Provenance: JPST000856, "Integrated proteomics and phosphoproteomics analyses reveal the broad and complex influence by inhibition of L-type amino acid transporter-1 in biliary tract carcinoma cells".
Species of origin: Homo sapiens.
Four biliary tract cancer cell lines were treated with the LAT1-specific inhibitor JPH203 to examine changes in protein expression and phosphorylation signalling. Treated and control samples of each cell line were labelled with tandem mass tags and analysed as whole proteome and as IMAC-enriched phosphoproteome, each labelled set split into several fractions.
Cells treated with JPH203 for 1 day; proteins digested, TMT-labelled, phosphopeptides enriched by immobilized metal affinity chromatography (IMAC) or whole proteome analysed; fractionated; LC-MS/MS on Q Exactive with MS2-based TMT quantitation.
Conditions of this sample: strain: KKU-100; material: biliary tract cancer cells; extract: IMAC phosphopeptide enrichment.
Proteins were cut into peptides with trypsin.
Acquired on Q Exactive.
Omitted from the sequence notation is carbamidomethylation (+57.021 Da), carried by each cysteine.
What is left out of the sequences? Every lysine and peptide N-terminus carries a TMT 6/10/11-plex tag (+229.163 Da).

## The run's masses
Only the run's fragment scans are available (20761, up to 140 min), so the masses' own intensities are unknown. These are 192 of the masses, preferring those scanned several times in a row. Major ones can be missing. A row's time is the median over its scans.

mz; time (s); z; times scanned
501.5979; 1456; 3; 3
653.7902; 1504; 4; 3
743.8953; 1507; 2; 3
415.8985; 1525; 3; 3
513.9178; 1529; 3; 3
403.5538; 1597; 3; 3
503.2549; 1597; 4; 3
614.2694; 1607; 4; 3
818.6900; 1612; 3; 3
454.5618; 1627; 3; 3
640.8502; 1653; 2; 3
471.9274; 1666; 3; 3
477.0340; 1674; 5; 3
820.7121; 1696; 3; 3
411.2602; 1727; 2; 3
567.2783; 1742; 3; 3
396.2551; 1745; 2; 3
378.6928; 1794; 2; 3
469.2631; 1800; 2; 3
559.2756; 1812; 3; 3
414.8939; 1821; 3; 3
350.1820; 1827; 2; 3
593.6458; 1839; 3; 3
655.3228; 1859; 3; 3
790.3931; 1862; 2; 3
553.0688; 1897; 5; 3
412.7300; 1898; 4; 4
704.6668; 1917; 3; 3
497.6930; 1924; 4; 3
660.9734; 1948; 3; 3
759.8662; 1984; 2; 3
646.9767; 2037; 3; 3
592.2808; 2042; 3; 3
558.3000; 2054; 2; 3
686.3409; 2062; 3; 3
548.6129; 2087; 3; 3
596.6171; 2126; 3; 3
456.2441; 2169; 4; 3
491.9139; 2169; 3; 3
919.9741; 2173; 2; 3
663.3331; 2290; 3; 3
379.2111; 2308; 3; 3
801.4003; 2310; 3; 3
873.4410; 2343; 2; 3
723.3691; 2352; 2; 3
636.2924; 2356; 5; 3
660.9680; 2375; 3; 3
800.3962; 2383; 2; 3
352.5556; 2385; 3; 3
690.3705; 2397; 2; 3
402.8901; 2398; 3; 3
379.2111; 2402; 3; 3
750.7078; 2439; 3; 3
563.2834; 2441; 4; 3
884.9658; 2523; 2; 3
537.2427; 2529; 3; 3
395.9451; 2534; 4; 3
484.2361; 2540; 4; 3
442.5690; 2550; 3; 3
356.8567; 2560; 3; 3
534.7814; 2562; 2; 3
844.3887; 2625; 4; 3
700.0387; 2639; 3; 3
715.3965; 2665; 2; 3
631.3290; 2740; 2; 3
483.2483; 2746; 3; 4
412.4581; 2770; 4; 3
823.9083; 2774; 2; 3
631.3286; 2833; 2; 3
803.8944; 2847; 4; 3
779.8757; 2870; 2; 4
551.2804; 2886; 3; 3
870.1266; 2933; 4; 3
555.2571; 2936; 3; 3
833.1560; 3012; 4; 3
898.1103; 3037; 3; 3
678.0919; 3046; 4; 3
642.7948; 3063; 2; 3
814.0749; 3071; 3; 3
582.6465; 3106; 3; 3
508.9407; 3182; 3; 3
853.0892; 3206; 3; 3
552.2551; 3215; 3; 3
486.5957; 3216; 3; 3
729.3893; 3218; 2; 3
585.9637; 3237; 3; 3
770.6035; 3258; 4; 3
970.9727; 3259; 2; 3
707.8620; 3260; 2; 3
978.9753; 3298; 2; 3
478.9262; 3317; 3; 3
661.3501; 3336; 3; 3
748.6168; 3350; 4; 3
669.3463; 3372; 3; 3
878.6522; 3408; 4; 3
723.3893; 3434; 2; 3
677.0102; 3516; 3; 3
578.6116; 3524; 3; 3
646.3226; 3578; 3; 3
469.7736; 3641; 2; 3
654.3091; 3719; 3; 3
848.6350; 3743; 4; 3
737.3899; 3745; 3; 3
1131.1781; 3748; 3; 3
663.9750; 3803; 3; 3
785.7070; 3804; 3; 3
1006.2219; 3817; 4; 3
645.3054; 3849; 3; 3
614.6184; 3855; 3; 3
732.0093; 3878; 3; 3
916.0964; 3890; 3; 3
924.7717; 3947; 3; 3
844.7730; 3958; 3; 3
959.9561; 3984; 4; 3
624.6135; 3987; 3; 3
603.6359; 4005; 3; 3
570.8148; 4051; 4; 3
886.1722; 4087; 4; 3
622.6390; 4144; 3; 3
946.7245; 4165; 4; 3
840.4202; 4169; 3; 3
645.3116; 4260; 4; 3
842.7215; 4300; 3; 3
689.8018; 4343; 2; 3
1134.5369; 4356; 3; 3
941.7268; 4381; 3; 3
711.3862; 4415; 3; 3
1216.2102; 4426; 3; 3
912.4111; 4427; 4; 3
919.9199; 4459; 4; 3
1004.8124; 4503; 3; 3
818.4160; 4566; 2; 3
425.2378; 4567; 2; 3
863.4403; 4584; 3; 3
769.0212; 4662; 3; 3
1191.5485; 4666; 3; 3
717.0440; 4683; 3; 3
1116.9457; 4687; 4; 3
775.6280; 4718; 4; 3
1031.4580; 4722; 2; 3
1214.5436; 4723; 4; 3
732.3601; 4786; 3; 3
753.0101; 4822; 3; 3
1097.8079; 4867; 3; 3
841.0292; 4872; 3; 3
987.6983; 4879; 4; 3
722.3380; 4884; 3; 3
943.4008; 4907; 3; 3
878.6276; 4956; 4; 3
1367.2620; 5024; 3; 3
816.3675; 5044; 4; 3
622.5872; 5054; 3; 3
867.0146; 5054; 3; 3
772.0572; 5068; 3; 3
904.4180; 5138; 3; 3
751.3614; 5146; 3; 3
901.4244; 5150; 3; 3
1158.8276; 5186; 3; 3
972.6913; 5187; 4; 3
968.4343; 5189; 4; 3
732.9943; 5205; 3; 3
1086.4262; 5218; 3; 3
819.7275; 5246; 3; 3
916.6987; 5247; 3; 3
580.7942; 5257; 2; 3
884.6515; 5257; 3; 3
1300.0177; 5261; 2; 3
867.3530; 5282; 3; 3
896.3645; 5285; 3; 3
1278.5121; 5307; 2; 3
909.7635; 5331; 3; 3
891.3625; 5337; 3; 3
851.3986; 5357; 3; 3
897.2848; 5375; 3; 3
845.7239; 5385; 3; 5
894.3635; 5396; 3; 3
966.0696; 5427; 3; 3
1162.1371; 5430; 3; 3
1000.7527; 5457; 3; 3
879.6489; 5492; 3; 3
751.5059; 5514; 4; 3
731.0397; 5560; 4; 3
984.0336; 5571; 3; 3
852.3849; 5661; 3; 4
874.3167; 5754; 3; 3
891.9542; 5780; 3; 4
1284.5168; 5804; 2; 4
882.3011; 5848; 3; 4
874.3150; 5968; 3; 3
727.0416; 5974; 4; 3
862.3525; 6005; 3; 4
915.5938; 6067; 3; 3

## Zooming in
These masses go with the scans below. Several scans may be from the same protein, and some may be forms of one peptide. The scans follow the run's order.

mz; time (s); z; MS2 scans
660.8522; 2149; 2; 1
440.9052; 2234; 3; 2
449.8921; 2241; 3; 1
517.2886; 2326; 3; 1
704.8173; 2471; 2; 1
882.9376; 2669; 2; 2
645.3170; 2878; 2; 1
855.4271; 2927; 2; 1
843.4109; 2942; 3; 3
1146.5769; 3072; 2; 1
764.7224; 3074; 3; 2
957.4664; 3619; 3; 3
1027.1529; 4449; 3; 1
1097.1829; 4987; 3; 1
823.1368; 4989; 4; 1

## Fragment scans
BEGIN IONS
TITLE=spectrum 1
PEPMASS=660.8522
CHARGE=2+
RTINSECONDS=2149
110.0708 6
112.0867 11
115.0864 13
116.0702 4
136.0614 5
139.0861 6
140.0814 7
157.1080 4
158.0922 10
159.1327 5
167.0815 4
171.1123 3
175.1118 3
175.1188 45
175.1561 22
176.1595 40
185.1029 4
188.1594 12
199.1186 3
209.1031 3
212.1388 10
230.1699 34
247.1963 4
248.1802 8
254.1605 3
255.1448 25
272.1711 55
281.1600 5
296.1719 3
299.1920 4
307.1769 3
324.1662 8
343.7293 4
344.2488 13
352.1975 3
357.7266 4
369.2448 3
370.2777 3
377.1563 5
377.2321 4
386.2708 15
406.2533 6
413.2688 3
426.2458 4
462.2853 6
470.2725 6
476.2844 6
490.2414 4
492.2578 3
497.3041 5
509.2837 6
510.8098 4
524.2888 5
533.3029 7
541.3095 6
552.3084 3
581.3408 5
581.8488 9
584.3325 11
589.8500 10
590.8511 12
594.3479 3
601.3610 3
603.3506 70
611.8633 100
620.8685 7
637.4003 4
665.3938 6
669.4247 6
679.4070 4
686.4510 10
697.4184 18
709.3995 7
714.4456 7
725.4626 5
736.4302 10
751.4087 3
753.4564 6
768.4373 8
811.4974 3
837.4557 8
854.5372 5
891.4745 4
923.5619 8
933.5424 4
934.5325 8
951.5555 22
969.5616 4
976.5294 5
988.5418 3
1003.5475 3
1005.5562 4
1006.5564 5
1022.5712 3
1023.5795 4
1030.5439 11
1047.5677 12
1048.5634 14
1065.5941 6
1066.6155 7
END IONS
Candidates, best first:
1. RQSLPAS[+79.9663]PR, 99%
From: MAP7 domain-containing protein 1 (MAP7D1, Q3KQU3)
Fragment matches: 112.0867 = imm R-NH3; 157.1080 = y_1-H2O; 158.0922 = y_1-NH3; 175.1188 = y_1; 230.1699 = tag ion; 254.1605 = y_2-H2O; 255.1448 = y_2-NH3; 272.1711 = y_2; 357.7266 = b_4++; 386.2708 = b_1; 406.2533 = b_5++; 476.2844 = b_7-H3PO4++; 497.3041 = b_2-NH3; 509.2837 = y_5-H3PO4; 584.3325 = b_3-NH3; 601.3610 = b_3; 611.8633 = p-H3PO4++; 686.4510 = a_4; 697.4184 = b_4-NH3; 709.3995 = y_7-H3PO4; 714.4456 = b_4; 811.4974 = b_5; 837.4557 = y_8-H3PO4; 951.5555 = b_7-H3PO4

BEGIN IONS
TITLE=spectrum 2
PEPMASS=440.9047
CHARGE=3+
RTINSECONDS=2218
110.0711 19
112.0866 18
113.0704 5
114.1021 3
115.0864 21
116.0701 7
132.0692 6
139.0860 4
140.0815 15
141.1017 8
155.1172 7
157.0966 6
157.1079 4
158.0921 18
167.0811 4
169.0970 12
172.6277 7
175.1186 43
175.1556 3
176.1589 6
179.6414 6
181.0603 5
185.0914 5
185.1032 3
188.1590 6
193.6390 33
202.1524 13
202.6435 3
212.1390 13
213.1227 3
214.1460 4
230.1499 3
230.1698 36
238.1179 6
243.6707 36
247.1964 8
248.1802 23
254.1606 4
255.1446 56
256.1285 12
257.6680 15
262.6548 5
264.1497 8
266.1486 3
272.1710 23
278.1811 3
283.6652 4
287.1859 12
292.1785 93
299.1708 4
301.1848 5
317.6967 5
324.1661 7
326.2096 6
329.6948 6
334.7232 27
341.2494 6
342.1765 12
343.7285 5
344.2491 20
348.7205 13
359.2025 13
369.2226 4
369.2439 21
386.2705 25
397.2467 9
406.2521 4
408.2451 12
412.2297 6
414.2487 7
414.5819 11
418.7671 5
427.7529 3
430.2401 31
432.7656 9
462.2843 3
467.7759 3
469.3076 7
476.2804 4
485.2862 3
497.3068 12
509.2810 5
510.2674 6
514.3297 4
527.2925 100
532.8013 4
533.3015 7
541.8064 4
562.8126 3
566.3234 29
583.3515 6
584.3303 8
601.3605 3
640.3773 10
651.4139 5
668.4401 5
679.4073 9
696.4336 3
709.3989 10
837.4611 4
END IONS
The same neutral mass as scan 1, in a different charge state. A modification may sit on another residue here, which would move the fragments between the two sites. Shared peaks include scan 1's b_1, y_1 and y_2.
Candidates, best first:
1. RQS[+79.9663]LPASPR, 99%
From: MAP7 domain-containing protein 1 (MAP7D1, Q3KQU3)
Fragment matches: 112.0866 = imm R-NH3; 141.1017 = int. PA-CO; 157.0966 = int. SP-CO; 157.1079 = y_1-H2O; 158.0921 = y_1-NH3; 167.0811 = int. SP-H2O; 169.0970 = int. PA; 175.1186 = y_1; 185.0914 = int. SP; 193.6390 = b_1++; 230.1698 = tag ion; 238.1179 = int. PAS-H2O; 254.1606 = y_2-H2O; 255.1446 = y_2-NH3; 256.1285 = int. PAS; 257.6680 = b_2++; 264.1497 = y_5++; 272.1710 = y_2; 292.1785 = b_3-H3PO4++; 342.1765 = y_3-NH3; 348.7205 = b_4-H3PO4++; 359.2025 = y_3; 386.2705 = b_1; 397.2467 = b_5-H3PO4++; 408.2451 = p-H3PO4+++; 412.2297 = y_4-H2O; 430.2401 = y_4; 432.7656 = b_6-H3PO4++; 476.2804 = b_7-H3PO4++; 497.3068 = b_2-NH3; 509.2810 = y_5-H2O; 510.2674 = y_5-NH3; 514.3297 = b_2; 527.2925 = y_5; 583.3515 = b_3-H3PO4; 640.3773 = y_6; 696.4336 = b_4-H3PO4; 709.3989 = y_7-H3PO4; 837.4611 = y_8-H3PO4

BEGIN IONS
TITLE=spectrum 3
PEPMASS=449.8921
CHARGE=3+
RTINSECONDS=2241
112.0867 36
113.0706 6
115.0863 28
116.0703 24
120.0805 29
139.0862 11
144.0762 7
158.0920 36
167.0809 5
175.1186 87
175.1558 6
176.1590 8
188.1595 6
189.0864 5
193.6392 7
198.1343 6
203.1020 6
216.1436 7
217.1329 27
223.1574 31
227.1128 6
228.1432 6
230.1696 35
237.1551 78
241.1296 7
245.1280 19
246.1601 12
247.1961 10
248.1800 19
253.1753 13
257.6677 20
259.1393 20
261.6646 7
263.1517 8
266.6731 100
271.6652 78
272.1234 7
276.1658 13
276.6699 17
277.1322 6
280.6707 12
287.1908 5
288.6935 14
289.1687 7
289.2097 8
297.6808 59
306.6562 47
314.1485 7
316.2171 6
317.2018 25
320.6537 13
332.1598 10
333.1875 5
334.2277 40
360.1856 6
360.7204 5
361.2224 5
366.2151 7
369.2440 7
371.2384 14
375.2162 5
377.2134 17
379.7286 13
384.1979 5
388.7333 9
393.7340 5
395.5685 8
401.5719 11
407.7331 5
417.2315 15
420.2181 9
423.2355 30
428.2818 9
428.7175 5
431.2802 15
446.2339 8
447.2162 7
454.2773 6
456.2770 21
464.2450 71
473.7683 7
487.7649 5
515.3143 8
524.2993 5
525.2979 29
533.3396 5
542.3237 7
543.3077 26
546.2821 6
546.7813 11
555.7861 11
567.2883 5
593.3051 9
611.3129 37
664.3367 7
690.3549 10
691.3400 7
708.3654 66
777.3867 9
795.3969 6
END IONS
Candidates, best first:
1. SRS[+79.9663]PFSTTR, 99%
From: E3 ubiquitin-protein ligase Praja-1 (PJA1, Q8NG27)
Fragment matches: 112.0867 = imm R-NH3; 120.0805 = imm F; 158.0920 = y_1-NH3; 175.1186 = y_1; 189.0864 = int. ST; 203.1020 = int. TT; 217.1329 = int. PF-CO; 230.1696 = tag ion; 237.1551 = b_2++; 245.1280 = int. PF; 259.1393 = y_2-NH3; 271.6652 = b_3-H3PO4++; 276.1658 = y_2; 289.2097 = a_1; 314.1485 = int. PFS-H2O; 317.2018 = b_1; 320.6537 = b_3++; 332.1598 = int. PFS; 360.1856 = y_3-NH3; 377.2134 = y_3; 417.2315 = p-H3PO4+++; 446.2339 = y_4-H2O; 447.2162 = y_4-NH3; 456.2770 = b_2-NH3; 464.2450 = y_4; 487.7649 = b_7-H3PO4++; 542.3237 = b_3-H3PO4; 593.3051 = y_5-H2O; 611.3129 = y_5; 690.3549 = y_6-H2O; 691.3400 = y_6-NH3; 708.3654 = y_6; 777.3867 = y_7-H3PO4

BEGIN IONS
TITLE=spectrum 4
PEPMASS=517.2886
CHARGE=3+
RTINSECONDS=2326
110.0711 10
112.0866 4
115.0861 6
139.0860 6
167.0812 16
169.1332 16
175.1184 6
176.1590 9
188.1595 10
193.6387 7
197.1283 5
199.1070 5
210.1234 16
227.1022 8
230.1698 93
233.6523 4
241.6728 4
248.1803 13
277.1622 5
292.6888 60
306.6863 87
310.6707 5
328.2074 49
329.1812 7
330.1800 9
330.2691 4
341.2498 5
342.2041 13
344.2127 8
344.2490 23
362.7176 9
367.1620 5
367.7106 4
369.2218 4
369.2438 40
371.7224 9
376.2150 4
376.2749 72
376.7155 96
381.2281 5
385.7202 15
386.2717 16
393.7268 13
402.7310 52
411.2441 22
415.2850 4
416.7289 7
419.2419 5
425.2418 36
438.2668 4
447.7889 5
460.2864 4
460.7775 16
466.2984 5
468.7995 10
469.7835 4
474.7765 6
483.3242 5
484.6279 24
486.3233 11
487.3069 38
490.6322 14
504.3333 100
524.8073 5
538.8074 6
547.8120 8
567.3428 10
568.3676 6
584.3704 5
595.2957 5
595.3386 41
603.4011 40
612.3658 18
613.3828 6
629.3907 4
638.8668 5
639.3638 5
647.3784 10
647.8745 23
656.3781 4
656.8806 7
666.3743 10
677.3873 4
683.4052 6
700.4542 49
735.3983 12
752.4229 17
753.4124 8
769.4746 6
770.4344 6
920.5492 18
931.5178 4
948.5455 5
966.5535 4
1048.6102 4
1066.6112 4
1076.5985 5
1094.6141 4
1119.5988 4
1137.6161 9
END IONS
Candidates, best first:
1. RPEAS[+79.9663]PVQK, 99%
From: MAP7 domain-containing protein 1 (MAP7D1, Q3KQU3)
Fragment matches: 112.0866 = imm R-NH3; 169.1332 = int. PV-CO; 193.6387 = b_1++; 197.1283 = int. PV; 199.1070 = int. PE-CO; 227.1022 = int. PE; 230.1698 = tag ion; 233.6523 = b_2-NH3++; 306.6863 = b_3++; 342.2041 = b_4++; 376.2749 = y_1; 376.7155 = b_5-H3PO4++; 386.2717 = b_1; 425.2418 = b_6-H3PO4++; 466.2984 = b_2-NH3; 474.7765 = b_7-H3PO4++; 483.3242 = b_2; 484.6279 = p-H3PO4+++; 486.3233 = y_2-H2O; 487.3069 = y_2-NH3; 504.3333 = y_2; 538.8074 = b_8-H3PO4++; 584.3704 = a_3; 595.3386 = b_3-NH3; 603.4011 = y_3; 612.3658 = b_3; 666.3743 = b_4-NH3; 683.4052 = b_4; 700.4542 = y_4; 752.4229 = b_5-H3PO4; 769.4746 = y_5-H3PO4; 948.5455 = b_7-H3PO4; 1066.6112 = y_8-H3PO4; 1076.5985 = b_8-H3PO4

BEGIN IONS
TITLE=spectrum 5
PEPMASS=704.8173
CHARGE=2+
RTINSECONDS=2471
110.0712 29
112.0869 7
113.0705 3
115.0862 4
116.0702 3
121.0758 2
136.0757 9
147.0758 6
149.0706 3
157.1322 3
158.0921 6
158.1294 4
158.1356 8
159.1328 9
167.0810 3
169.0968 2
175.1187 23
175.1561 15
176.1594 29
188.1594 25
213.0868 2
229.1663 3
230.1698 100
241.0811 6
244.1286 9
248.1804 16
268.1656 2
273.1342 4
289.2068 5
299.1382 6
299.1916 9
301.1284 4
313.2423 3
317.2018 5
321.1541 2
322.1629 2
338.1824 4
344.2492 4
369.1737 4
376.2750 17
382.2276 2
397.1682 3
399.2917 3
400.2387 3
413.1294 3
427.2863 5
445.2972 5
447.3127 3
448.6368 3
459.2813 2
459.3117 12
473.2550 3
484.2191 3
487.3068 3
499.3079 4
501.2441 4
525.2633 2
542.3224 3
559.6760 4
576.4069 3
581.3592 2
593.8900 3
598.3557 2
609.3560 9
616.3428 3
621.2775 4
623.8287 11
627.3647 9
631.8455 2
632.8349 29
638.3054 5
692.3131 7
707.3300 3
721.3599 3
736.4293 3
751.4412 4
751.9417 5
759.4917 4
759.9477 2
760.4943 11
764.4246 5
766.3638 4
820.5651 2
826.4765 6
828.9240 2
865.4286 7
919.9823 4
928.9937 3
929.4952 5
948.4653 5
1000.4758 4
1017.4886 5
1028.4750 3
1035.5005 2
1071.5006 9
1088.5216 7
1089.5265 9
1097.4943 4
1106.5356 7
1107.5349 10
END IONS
Candidates, best first:
1. S[+79.9663]M[+15.9949]VQHYYR, 99%
From: Ras-related protein Rab-33B (RAB33B, Q9H082)
Fragment matches: 110.0712 = imm H; 112.0869 = imm R-NH3; 136.0757 = imm Y; 158.0921 = y_1-NH3; 175.1187 = y_1; 230.1698 = tag ion; 321.1541 = y_2-NH3; 338.1824 = y_2; 369.1737 = a_1; 397.1682 = b_1; 484.2191 = y_3-NH3; 501.2441 = y_3; 621.2775 = y_4-NH3; 638.3054 = y_4; 707.3300 = b_4-CH4SO; 766.3638 = y_5; 865.4286 = y_6; 948.4653 = y_7-CH4SO

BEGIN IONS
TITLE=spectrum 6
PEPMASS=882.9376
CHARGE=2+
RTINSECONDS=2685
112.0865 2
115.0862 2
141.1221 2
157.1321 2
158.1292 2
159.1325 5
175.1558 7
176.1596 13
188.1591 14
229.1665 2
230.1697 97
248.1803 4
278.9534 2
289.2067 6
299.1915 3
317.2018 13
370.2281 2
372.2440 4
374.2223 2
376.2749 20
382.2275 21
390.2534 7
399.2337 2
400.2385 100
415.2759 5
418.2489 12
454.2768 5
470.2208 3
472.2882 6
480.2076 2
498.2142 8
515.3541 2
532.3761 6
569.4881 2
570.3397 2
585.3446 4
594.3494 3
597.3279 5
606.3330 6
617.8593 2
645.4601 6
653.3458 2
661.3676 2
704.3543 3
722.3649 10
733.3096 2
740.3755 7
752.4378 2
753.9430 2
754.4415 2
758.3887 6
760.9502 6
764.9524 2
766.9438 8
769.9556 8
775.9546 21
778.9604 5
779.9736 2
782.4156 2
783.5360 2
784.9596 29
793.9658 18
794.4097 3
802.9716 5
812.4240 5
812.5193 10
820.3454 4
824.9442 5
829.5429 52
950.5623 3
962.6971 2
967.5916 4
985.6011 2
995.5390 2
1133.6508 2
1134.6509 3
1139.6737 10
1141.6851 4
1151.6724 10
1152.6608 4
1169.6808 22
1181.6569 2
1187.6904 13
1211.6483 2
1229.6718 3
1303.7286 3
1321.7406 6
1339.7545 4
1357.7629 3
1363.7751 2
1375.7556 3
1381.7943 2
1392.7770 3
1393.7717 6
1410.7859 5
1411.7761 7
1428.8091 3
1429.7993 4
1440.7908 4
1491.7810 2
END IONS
Candidates, best first:
1. ST[+79.9663]PSSS[+79.9663]PSLRK, 65%
2. ST[+79.9663]PS[+79.9663]SSPSLRK, 25%
3. ST[+79.9663]PSS[+79.9663]SPSLRK, 10%
Positional isomers that this scan does not fully resolve.
From: Protein Aster-A (GRAMD1A, Q96CP6)
Fragment matches, assuming the first: 112.0865 = imm R-NH3; 230.1697 = tag ion; 289.2067 = a_1; 317.2018 = b_1; 376.2749 = y_1; 400.2385 = b_2-H3PO4; 415.2759 = y_5++; 454.2768 = int. PSLR; 470.2208 = a_2; 480.2076 = b_2-H2O; 498.2142 = b_2; 515.3541 = y_2-NH3; 532.3761 = y_2; 585.3446 = y_9-H3PO4++; 645.4601 = y_3; 812.5193 = y_5-NH3; 829.5429 = y_5; 985.6011 = y_7-H3PO4; 1169.6808 = y_9-H3PO4

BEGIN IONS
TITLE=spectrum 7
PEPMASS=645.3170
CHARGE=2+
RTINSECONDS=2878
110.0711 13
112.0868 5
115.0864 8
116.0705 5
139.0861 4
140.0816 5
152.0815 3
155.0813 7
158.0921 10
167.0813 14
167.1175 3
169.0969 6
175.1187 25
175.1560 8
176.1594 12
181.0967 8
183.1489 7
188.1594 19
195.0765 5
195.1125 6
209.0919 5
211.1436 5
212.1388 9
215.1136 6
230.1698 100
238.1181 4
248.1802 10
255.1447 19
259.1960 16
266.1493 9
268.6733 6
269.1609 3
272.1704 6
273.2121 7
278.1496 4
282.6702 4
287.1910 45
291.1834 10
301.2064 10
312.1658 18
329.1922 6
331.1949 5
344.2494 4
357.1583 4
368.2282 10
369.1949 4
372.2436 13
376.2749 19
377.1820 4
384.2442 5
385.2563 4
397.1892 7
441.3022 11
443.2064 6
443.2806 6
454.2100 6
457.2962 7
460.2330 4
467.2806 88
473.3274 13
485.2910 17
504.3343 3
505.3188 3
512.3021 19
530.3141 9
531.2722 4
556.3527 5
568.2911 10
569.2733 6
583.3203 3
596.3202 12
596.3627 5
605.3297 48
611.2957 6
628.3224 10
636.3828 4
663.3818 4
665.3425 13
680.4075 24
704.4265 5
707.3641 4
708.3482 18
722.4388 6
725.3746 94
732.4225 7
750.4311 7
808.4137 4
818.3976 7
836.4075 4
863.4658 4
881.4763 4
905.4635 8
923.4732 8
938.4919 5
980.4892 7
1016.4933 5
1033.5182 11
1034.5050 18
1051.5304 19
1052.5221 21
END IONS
Candidates, best first:
1. GPT[+79.9663]PPAMGPR, 99%
From: MAP7 domain-containing protein 1 (MAP7D1, Q3KQU3)
Fragment matches: 112.0868 = imm R-NH3; 158.0921 = y_1-NH3; 175.1187 = y_1; 230.1698 = tag ion; 255.1447 = y_2-NH3; 259.1960 = a_1; 266.1493 = int. PPA; 272.1704 = y_2; 287.1910 = b_1; 312.1658 = y_3-NH3; 329.1922 = y_3; 357.1583 = int. PAMG; 384.2442 = b_2; 397.1892 = int. PPAM; 443.2064 = y_4-NH3; 454.2100 = int. PPAMG; 460.2330 = y_4; 467.2806 = b_3-H3PO4; 531.2722 = y_5; 611.2957 = y_6-NH3; 628.3224 = y_6; 708.3482 = y_7-NH3; 725.3746 = y_7; 732.4225 = b_6-H3PO4; 808.4137 = y_8-H3PO4; 863.4658 = b_7-H3PO4; 905.4635 = y_9-H3PO4

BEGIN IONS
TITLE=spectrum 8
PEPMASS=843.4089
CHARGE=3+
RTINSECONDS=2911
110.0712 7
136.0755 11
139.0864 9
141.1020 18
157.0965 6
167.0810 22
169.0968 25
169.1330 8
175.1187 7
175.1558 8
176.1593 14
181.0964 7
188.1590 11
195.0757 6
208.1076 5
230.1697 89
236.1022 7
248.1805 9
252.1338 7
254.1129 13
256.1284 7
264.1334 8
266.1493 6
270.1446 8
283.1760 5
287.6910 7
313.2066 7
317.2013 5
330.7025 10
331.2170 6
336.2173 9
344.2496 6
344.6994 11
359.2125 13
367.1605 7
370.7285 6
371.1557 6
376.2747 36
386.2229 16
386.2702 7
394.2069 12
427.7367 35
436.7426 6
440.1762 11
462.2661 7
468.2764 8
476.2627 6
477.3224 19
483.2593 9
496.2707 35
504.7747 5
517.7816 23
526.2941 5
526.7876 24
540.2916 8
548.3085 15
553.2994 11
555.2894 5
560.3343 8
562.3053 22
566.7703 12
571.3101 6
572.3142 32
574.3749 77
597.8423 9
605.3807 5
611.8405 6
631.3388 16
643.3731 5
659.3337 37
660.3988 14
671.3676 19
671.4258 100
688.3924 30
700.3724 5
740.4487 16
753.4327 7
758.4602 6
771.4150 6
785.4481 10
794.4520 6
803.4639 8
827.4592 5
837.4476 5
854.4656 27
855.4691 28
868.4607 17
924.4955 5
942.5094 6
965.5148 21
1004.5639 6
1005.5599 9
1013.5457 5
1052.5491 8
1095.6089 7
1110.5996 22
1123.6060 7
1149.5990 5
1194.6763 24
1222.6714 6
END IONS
Candidates, best first:
1. RSSQPS[+79.9663]PTAVPASDS[+79.9663]PPTK, 90%
2. RSSQPS[+79.9663]PTAVPAS[+79.9663]DSPPTK, 5%
Positional isomers that this scan does not fully resolve.
From: MAP7 domain-containing protein 1 (MAP7D1, Q3KQU3)
Fragment matches, assuming the first: 141.1020 = int. PA-CO; 169.0968 = int. PA; 230.1697 = tag ion; 252.1338 = int. PTA-H2O; 256.1284 = int. PAS; 270.1446 = int. PTA; 287.6910 = y_3++; 336.2173 = y_4++; 344.6994 = b_4++; 370.7285 = y_5-H3PO4++; 371.1557 = int. PASD; 376.2747 = y_1; 386.2702 = b_1; 427.7367 = b_6-H3PO4++; 476.2627 = b_7-H3PO4++; 477.3224 = y_2; 526.7876 = b_8-H3PO4++; 560.3343 = b_3; 562.3053 = b_9-H3PO4++; 566.7703 = b_8-H2O++; 574.3749 = y_3; 611.8405 = b_10-H3PO4++; 660.3988 = a_4; 671.3676 = b_4-NH3; 671.4258 = y_4; 688.3924 = b_4; 740.4487 = y_5-H3PO4; 785.4481 = b_5; 854.4656 = b_6-H3PO4; 855.4691 = y_6-H3PO4; 942.5094 = y_7-H3PO4; 1013.5457 = y_8-H3PO4; 1110.5996 = y_9-H3PO4; 1123.6060 = b_9-H3PO4; 1222.6714 = b_10-H3PO4

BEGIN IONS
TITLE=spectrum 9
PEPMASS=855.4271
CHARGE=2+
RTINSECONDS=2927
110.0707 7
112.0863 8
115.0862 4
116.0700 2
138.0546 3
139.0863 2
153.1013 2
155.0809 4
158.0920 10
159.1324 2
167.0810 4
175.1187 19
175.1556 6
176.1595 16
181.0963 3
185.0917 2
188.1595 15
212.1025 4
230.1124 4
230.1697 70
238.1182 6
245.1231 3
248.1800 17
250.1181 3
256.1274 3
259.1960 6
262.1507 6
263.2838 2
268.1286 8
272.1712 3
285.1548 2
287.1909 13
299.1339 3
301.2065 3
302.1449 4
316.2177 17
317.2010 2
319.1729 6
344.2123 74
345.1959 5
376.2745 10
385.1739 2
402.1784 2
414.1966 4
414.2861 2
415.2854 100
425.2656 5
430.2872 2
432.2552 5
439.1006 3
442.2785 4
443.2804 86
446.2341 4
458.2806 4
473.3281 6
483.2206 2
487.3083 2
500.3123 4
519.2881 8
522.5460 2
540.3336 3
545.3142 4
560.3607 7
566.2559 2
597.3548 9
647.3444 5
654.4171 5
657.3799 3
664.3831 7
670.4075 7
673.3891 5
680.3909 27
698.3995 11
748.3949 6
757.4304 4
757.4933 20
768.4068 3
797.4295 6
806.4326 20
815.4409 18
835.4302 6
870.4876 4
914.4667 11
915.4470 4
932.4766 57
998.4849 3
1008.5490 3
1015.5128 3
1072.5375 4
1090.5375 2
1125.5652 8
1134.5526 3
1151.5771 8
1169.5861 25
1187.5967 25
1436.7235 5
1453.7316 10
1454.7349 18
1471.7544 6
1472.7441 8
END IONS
Candidates, best first:
1. GGVPGT[+79.9663]PSTQSLGSR, 99%
From: Protein Aster-A (GRAMD1A, Q96CP6)
Fragment matches: 112.0863 = imm R-NH3; 155.0809 = int. PG; 158.0920 = y_1-NH3; 167.0810 = int. PS-H2O; 175.1187 = y_1; 185.0917 = int. PS; 212.1025 = int. TQ-H2O; 230.1124 = int. TQ; 230.1697 = tag ion; 245.1231 = y_2-NH3; 259.1960 = a_1; 262.1507 = y_2; 287.1909 = b_1; 302.1449 = y_3-NH3; 316.2177 = a_2; 319.1729 = y_3; 344.2123 = b_2; 414.1966 = int. PSTQ; 415.2854 = a_3; 425.2656 = b_3-H2O; 432.2552 = y_4; 443.2804 = b_3; 519.2881 = y_5; 540.3336 = b_4; 597.3548 = b_5; 647.3444 = y_6; 680.3909 = b_6-H3PO4; 748.3949 = y_7; 806.4326 = p-H3PO4++; 835.4302 = y_8; 914.4667 = y_9-H2O; 915.4470 = y_9-NH3; 932.4766 = y_9; 1015.5128 = y_10-H3PO4; 1072.5375 = y_11-H3PO4; 1169.5861 = y_12-H3PO4

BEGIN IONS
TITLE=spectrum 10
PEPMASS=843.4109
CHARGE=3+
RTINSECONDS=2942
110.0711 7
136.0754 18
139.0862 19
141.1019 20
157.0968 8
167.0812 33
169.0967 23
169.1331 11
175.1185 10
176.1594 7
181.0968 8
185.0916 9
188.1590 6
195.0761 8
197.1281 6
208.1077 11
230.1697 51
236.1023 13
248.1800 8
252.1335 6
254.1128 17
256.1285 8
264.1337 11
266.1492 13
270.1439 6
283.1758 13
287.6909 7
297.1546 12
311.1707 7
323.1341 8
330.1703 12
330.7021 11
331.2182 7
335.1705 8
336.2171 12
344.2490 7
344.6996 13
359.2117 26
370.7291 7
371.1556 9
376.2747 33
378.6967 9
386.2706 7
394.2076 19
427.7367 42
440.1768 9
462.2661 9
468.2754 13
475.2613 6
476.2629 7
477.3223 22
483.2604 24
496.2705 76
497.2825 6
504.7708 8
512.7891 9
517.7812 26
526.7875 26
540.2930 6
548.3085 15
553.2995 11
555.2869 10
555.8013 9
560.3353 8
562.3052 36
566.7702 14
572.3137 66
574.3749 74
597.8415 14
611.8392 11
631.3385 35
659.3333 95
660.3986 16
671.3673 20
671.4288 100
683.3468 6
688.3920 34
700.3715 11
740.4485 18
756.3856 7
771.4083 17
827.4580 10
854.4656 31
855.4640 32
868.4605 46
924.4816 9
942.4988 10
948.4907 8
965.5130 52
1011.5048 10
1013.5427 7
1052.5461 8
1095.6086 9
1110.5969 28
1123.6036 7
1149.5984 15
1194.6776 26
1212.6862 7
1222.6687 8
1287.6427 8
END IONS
The same precursor as scan 8. Shared peaks include that scan's b_4, b_4++, y_1, y_2, y_3, y_3++, y_4 and y_4++.
Candidates, best first:
1. RSSQPS[+79.9663]PTAVPASDS[+79.9663]PPTK, 98%
From: MAP7 domain-containing protein 1 (MAP7D1, Q3KQU3)
Fragment matches: 230.1697 = tag ion; 252.1335 = int. PTA-H2O; 256.1285 = int. PAS; 270.1439 = int. PTA; 287.6909 = y_3++; 336.2171 = y_4++; 344.6996 = b_4++; 370.7291 = y_5-H3PO4++; 371.1556 = int. PASD; 376.2747 = y_1; 386.2706 = b_1; 427.7367 = b_6-H3PO4++; 476.2629 = b_7-H3PO4++; 477.3223 = y_2; 526.7875 = b_8-H3PO4++; 555.8013 = y_9-H3PO4++; 560.3353 = b_3; 562.3052 = b_9-H3PO4++; 566.7702 = b_8-H2O++; 574.3749 = y_3; 611.8392 = b_10-H3PO4++; 660.3986 = a_4; 671.3673 = b_4-NH3; 671.4288 = y_4; 688.3920 = b_4; 740.4485 = y_5-H3PO4; 854.4656 = b_6-H3PO4; 855.4640 = b_6-H3PO4 iso1; 942.4988 = y_7-H3PO4; 1013.5427 = y_8-H3PO4; 1110.5969 = y_9-H3PO4; 1123.6036 = b_9-H3PO4; 1222.6687 = b_10-H3PO4

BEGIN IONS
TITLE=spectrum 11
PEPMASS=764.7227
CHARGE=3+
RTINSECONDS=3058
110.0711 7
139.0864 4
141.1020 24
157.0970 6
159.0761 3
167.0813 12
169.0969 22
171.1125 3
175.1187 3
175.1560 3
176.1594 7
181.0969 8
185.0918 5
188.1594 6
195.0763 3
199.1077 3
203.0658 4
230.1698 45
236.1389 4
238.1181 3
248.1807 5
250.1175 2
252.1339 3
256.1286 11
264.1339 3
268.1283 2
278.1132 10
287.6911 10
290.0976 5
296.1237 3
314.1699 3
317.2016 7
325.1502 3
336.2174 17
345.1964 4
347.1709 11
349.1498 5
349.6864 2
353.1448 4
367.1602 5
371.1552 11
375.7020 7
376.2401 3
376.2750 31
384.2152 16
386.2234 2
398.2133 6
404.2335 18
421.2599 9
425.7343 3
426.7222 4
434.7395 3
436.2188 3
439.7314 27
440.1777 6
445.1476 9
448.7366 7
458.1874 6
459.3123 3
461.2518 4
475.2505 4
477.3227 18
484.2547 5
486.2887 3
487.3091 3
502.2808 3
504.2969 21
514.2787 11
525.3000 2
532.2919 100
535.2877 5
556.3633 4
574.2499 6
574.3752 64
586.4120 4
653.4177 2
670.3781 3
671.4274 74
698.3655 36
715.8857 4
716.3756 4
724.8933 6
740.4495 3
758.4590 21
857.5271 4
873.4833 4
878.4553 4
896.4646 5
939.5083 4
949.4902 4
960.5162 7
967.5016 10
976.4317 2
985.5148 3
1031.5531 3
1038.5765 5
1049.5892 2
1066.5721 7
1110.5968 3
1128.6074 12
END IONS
Against scan 8, this peptide measures about 236.06 Da lighter. Shared peaks include scan 8's y_1, y_2, y_3, y_3++, y_4 and y_4++.
Candidates, best first:
1. SSQPS[+79.9663]PTAVPASDSPPTK, 98%
From: MAP7 domain-containing protein 1 (MAP7D1, Q3KQU3)
Fragment matches: 141.1020 = int. PA-CO; 157.0970 = int. SP-CO; 159.0761 = int. AS; 167.0813 = int. SP-H2O; 169.0969 = int. PA; 171.1125 = int. AV; 181.0969 = int. PT-H2O; 185.0918 = int. SP; 199.1077 = int. PT; 203.0658 = int. SD; 230.1698 = tag ion; 238.1181 = int. PAS-H2O; 256.1286 = int. PAS; 287.6911 = y_3++; 290.0976 = int. SDS; 317.2016 = b_1; 336.2174 = y_4++; 371.1552 = int. PASD; 376.2401 = a_2; 376.2750 = y_1; 386.2234 = b_2-H2O; 404.2335 = b_2; 458.1874 = int. PASDS; 459.3123 = y_2-H2O; 477.3227 = y_2; 504.2969 = a_3; 514.2787 = b_3-H2O; 532.2919 = b_3; 556.3633 = y_3-H2O; 574.3752 = y_3; 653.4177 = y_4-H2O; 671.4274 = y_4; 698.3655 = b_5-H3PO4; 740.4495 = y_5-H2O; 758.4590 = y_5; 873.4833 = y_6; 896.4646 = b_7-H3PO4; 960.5162 = y_7; 967.5016 = b_8-H3PO4; 976.4317 = b_7-H2O; 1031.5531 = y_8; 1066.5721 = b_9-H3PO4; 1110.5968 = y_9-H2O; 1128.6074 = y_9

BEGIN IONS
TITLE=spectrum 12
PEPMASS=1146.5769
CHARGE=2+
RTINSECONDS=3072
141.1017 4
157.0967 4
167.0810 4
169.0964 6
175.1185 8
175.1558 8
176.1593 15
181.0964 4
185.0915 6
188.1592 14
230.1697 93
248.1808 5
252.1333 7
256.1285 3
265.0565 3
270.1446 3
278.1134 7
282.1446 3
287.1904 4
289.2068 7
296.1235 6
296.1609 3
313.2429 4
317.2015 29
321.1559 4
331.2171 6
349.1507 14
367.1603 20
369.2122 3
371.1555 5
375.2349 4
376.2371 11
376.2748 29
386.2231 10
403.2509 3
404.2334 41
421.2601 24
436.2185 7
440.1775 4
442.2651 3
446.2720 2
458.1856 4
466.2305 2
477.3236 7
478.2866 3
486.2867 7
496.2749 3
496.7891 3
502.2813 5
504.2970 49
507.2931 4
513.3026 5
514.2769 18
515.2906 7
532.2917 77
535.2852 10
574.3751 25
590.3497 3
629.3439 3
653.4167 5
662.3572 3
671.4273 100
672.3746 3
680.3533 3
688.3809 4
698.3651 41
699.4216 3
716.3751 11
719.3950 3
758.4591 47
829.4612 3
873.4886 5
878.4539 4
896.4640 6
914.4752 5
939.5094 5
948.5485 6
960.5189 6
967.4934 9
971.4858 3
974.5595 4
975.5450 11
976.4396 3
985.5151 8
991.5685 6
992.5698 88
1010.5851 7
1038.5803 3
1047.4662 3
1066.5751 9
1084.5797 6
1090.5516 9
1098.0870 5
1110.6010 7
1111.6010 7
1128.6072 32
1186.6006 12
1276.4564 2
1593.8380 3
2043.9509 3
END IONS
The same neutral mass as scan 11, in a different charge state and at about the same time. The peaks in common include that scan's y_1, y_2, y_3, y_4, y_5, y_6, y_7 and y_9.
Candidates, best first:
1. SSQPS[+79.9663]PTAVPASDSPPTK, 55%
2. SSQPSPT[+79.9663]AVPASDSPPTK, 40%
Positional isomers that this scan does not fully resolve.
From: MAP7 domain-containing protein 1 (MAP7D1, Q3KQU3)
Fragment matches, assuming the first: 141.1017 = int. PA-CO; 157.0967 = int. SP-CO; 167.0810 = int. SP-H2O; 169.0964 = int. PA; 185.0915 = int. SP; 230.1697 = tag ion; 252.1333 = int. PTA-H2O; 256.1285 = int. PAS; 265.0565 = int. PS[+79.9663]; 270.1446 = int. PTA; 282.1446 = int. SPP; 289.2068 = a_1; 296.1609 = int. PPT; 317.2015 = b_1; 369.2122 = int. PTAV; 371.1555 = int. PASD; 376.2371 = a_2; 376.2748 = y_1; 386.2231 = b_2-H2O; 404.2334 = b_2; 458.1856 = int. PASDS; 477.3236 = y_2; 504.2970 = a_3; 514.2769 = b_3-H2O; 532.2917 = b_3; 574.3751 = y_3; 629.3439 = b_4; 653.4167 = y_4-H2O; 671.4273 = y_4; 698.3651 = b_5-H3PO4; 758.4591 = y_5; 873.4886 = y_6; 896.4640 = b_7-H3PO4; 960.5189 = y_7; 967.4934 = b_8-H3PO4; 976.4396 = b_7-H2O; 1047.4662 = b_8-H2O; 1066.5751 = b_9-H3PO4; 1110.6010 = y_9-H2O; 1111.6010 = y_9-H2O iso1; 1128.6072 = y_9

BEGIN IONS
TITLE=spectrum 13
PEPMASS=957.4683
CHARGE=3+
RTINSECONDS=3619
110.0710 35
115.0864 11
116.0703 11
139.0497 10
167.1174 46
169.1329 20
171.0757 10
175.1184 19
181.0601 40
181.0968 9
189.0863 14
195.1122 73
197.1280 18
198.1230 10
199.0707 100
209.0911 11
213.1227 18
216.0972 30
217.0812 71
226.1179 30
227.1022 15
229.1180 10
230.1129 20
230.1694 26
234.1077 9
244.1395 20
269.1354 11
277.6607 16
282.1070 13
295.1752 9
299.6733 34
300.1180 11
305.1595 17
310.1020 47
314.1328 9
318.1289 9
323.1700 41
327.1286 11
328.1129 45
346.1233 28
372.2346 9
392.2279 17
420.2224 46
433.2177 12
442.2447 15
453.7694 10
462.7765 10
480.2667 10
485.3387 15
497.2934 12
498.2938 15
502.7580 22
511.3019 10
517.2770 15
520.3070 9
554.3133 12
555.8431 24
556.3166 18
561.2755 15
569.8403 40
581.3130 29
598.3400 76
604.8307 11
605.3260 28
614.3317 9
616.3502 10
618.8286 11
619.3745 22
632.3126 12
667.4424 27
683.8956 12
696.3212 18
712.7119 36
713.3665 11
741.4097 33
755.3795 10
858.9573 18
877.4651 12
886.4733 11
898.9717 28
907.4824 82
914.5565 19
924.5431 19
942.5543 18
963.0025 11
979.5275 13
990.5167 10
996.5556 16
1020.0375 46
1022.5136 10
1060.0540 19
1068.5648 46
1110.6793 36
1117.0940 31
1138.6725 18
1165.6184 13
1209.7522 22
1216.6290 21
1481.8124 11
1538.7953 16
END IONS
Candidates, best first: none found

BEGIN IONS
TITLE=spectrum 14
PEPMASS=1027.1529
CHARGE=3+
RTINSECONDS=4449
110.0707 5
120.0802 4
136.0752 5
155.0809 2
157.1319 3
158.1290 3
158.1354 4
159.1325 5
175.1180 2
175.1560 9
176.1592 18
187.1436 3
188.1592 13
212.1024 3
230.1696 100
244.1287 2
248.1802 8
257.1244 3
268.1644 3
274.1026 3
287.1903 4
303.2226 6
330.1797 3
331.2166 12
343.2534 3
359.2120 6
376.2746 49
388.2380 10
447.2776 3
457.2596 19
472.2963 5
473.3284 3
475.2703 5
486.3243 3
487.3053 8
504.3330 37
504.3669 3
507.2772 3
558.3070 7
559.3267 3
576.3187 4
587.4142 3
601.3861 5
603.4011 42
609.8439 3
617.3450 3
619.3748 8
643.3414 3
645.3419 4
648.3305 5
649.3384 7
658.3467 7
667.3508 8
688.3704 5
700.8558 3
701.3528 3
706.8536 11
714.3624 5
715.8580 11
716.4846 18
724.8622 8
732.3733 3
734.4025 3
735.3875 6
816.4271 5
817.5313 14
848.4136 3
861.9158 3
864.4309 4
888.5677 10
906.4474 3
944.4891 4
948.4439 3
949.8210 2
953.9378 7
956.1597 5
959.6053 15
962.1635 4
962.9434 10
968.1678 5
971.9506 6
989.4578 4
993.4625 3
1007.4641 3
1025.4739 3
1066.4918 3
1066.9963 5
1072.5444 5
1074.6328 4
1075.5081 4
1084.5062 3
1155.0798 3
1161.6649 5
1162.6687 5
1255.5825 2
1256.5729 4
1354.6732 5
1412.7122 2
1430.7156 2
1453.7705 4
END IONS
Candidates, best first:
1. TGSTS[+79.9663]SKEDDY[+79.9663]ESDAATIVQK, 55%
2. TGSTSS[+79.9663]KEDDY[+79.9663]ESDAATIVQK, 30%
3. TGST[+79.9663]SSKEDDY[+79.9663]ESDAATIVQK, 5%
Positional isomers that this scan does not fully resolve.
From: E3 ubiquitin-protein ligase UBR4 (UBR4, Q5T4S7)
Fragment matches, assuming the first: 136.0752 = imm Y; 230.1696 = tag ion; 244.1287 = int. AAT; 274.1026 = int. SDA; 303.2226 = a_1; 331.2166 = b_1; 376.2746 = y_1; 388.2380 = b_2; 447.2776 = a_3; 457.2596 = b_3-H2O; 475.2703 = b_3; 486.3243 = y_2-H2O; 487.3053 = y_2-NH3; 504.3330 = y_2; 558.3070 = b_4-H2O; 576.3187 = b_4; 603.4011 = y_3; 609.8439 = b_8-H3PO4++; 645.3419 = b_5-H3PO4; 667.3508 = b_9-H3PO4++; 716.4846 = y_4; 724.8622 = b_10-H3PO4++; 732.3733 = b_6-H3PO4; 817.5313 = y_5; 888.5677 = y_6; 959.6053 = y_7; 1074.6328 = y_8; 1161.6649 = y_9; 1162.6687 = y_9 iso1

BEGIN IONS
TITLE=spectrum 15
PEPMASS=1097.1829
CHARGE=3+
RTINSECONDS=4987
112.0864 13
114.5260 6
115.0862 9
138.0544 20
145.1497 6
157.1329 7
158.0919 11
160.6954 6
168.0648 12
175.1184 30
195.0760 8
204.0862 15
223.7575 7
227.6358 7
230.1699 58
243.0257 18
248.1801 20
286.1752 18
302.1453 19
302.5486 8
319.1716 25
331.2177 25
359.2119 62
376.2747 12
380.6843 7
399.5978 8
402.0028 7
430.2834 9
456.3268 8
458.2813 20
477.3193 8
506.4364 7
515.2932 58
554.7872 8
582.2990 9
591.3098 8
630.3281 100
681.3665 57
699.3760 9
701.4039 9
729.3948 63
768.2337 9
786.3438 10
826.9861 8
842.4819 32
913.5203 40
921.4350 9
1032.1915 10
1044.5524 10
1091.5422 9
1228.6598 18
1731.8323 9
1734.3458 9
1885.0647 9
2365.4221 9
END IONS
Candidates, best first:
1. EVGDVIALSDITS[+79.9663]SGAADRSQEPS[+79.9663]PVGSR, 25%
2. EVGDVIALSDITSS[+79.9663]GAADRSQEPS[+79.9663]PVGSR, 25%
3. EVGDVIALSDIT[+79.9663]SSGAADRSQEPS[+79.9663]PVGSR, 20%
4. EVGDVIALSDITSSGAADRS[+79.9663]QEPS[+79.9663]PVGSR, 10%
Positional isomers that this scan does not fully resolve.
From: Protein Aster-A (GRAMD1A, Q96CP6)
Fragment matches, assuming the first: 112.0864 = imm R-NH3; 158.0919 = y_1-NH3; 175.1184 = y_1; 230.1699 = tag ion; 302.1453 = y_3-NH3; 319.1716 = y_3; 331.2177 = a_1; 359.2119 = b_1; 430.2834 = a_2; 458.2813 = b_2; 630.3281 = b_4; 681.3665 = y_7-H3PO4; 701.4039 = a_5; 729.3948 = b_5; 842.4819 = b_6; 913.5203 = b_7; 1228.6598 = b_10

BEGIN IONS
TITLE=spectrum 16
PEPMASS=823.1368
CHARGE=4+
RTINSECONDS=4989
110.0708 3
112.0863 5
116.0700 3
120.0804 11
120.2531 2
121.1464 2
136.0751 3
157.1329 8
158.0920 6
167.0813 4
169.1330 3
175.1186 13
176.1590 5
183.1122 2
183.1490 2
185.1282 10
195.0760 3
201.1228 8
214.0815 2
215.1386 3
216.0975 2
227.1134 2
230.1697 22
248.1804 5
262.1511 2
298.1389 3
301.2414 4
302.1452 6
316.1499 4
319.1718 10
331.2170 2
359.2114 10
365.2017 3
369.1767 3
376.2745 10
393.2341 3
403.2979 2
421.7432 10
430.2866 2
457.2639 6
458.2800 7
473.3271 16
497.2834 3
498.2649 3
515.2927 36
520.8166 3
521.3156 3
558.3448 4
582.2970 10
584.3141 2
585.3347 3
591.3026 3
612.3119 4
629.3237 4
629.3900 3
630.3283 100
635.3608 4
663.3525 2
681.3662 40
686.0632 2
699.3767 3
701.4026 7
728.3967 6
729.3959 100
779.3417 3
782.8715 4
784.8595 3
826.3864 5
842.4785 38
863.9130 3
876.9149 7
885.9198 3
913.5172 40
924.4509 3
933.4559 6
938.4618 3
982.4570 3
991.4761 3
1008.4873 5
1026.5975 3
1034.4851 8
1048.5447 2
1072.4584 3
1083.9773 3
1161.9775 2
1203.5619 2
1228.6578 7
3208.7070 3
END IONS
Candidates, best first:
1. EVGDVIALSDIT[+79.9663]SSGAADRSQEPS[+79.9663]PVGSR, 30%
2. EVGDVIALSDITS[+79.9663]SGAADRSQEPS[+79.9663]PVGSR, 30%
3. EVGDVIALSDITSS[+79.9663]GAADRSQEPS[+79.9663]PVGSR, 25%
4. EVGDVIALS[+79.9663]DITSSGAADRSQEPS[+79.9663]PVGSR, 10%
Positional isomers that this scan does not fully resolve.
From: Protein Aster-A (GRAMD1A, Q96CP6)
Fragment matches, assuming the first: 112.0863 = imm R-NH3; 157.1329 = int. IA-CO; 158.0920 = y_1-NH3; 175.1186 = y_1; 183.1122 = int. LS-H2O; 185.1282 = int. IA; 201.1228 = int. LS; 216.0975 = int. SQ; 230.1697 = tag ion; 262.1511 = y_2; 298.1389 = int. LSD-H2O; 302.1452 = y_3-NH3; 316.1499 = int. LSD; 319.1718 = y_3; 331.2170 = a_1; 359.2114 = b_1; 430.2866 = a_2; 458.2800 = b_2; 498.2649 = y_5-NH3; 584.3141 = y_6-H3PO4; 591.3026 = y_11-H3PO4++; 612.3119 = b_4-H2O; 630.3283 = b_4; 681.3662 = y_7-H3PO4; 701.4026 = a_5; 729.3959 = b_5; 779.3417 = y_7; 842.4785 = b_6; 913.5172 = b_7; 938.4618 = y_9-H3PO4; 1026.5975 = b_8; 1228.6578 = b_10

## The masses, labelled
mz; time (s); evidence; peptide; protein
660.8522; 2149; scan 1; RQSLPAS[+79.9663]PR; MAP7D1
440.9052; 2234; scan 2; RQS[+79.9663]LPASPR; MAP7D1
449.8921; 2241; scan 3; SRS[+79.9663]PFSTTR; PJA1
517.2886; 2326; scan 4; RPEAS[+79.9663]PVQK; MAP7D1
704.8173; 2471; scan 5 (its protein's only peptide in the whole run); S[+79.9663]M[+15.9949]VQHYYR; RAB33B (rests on one peptide)
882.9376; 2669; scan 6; ST[+79.9663]PSSS[+79.9663]PSLRK (site uncertain); GRAMD1A
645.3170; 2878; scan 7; GPT[+79.9663]PPAMGPR; MAP7D1
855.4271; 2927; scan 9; GGVPGT[+79.9663]PSTQSLGSR; GRAMD1A
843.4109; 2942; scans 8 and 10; RSSQPS[+79.9663]PTAVPASDS[+79.9663]PPTK; MAP7D1
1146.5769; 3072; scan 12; SSQPS[+79.9663]PTAVPASDSPPTK (site uncertain); MAP7D1
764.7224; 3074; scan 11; SSQPS[+79.9663]PTAVPASDSPPTK; MAP7D1
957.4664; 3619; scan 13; unknown; -
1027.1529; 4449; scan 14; TGSTS[+79.9663]SKEDDY[+79.9663]ESDAATIVQK (site uncertain); UBR4
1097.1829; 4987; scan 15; EVGDVIALSDITS[+79.9663]SGAADRSQEPS[+79.9663]PVGSR (site uncertain); GRAMD1A
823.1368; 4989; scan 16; EVGDVIALSDIT[+79.9663]SSGAADRSQEPS[+79.9663]PVGSR (site uncertain); GRAMD1A

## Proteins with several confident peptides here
- Scans 1, 2, 4, 7, 8, 10, 11 and 12: 5 peptides of MAP7 domain-containing protein 1 (MAP7D1, Q3KQU3). These scans cover residues 95-104, 111-129, 406-414 and 440-448 of its 841 residues.
- Scans 6, 9, 15 and 16: 3 peptides of Protein Aster-A (GRAMD1A, Q96CP6). These scans cover residues 11-21, 52-66 and 244-272 of its 724 residues.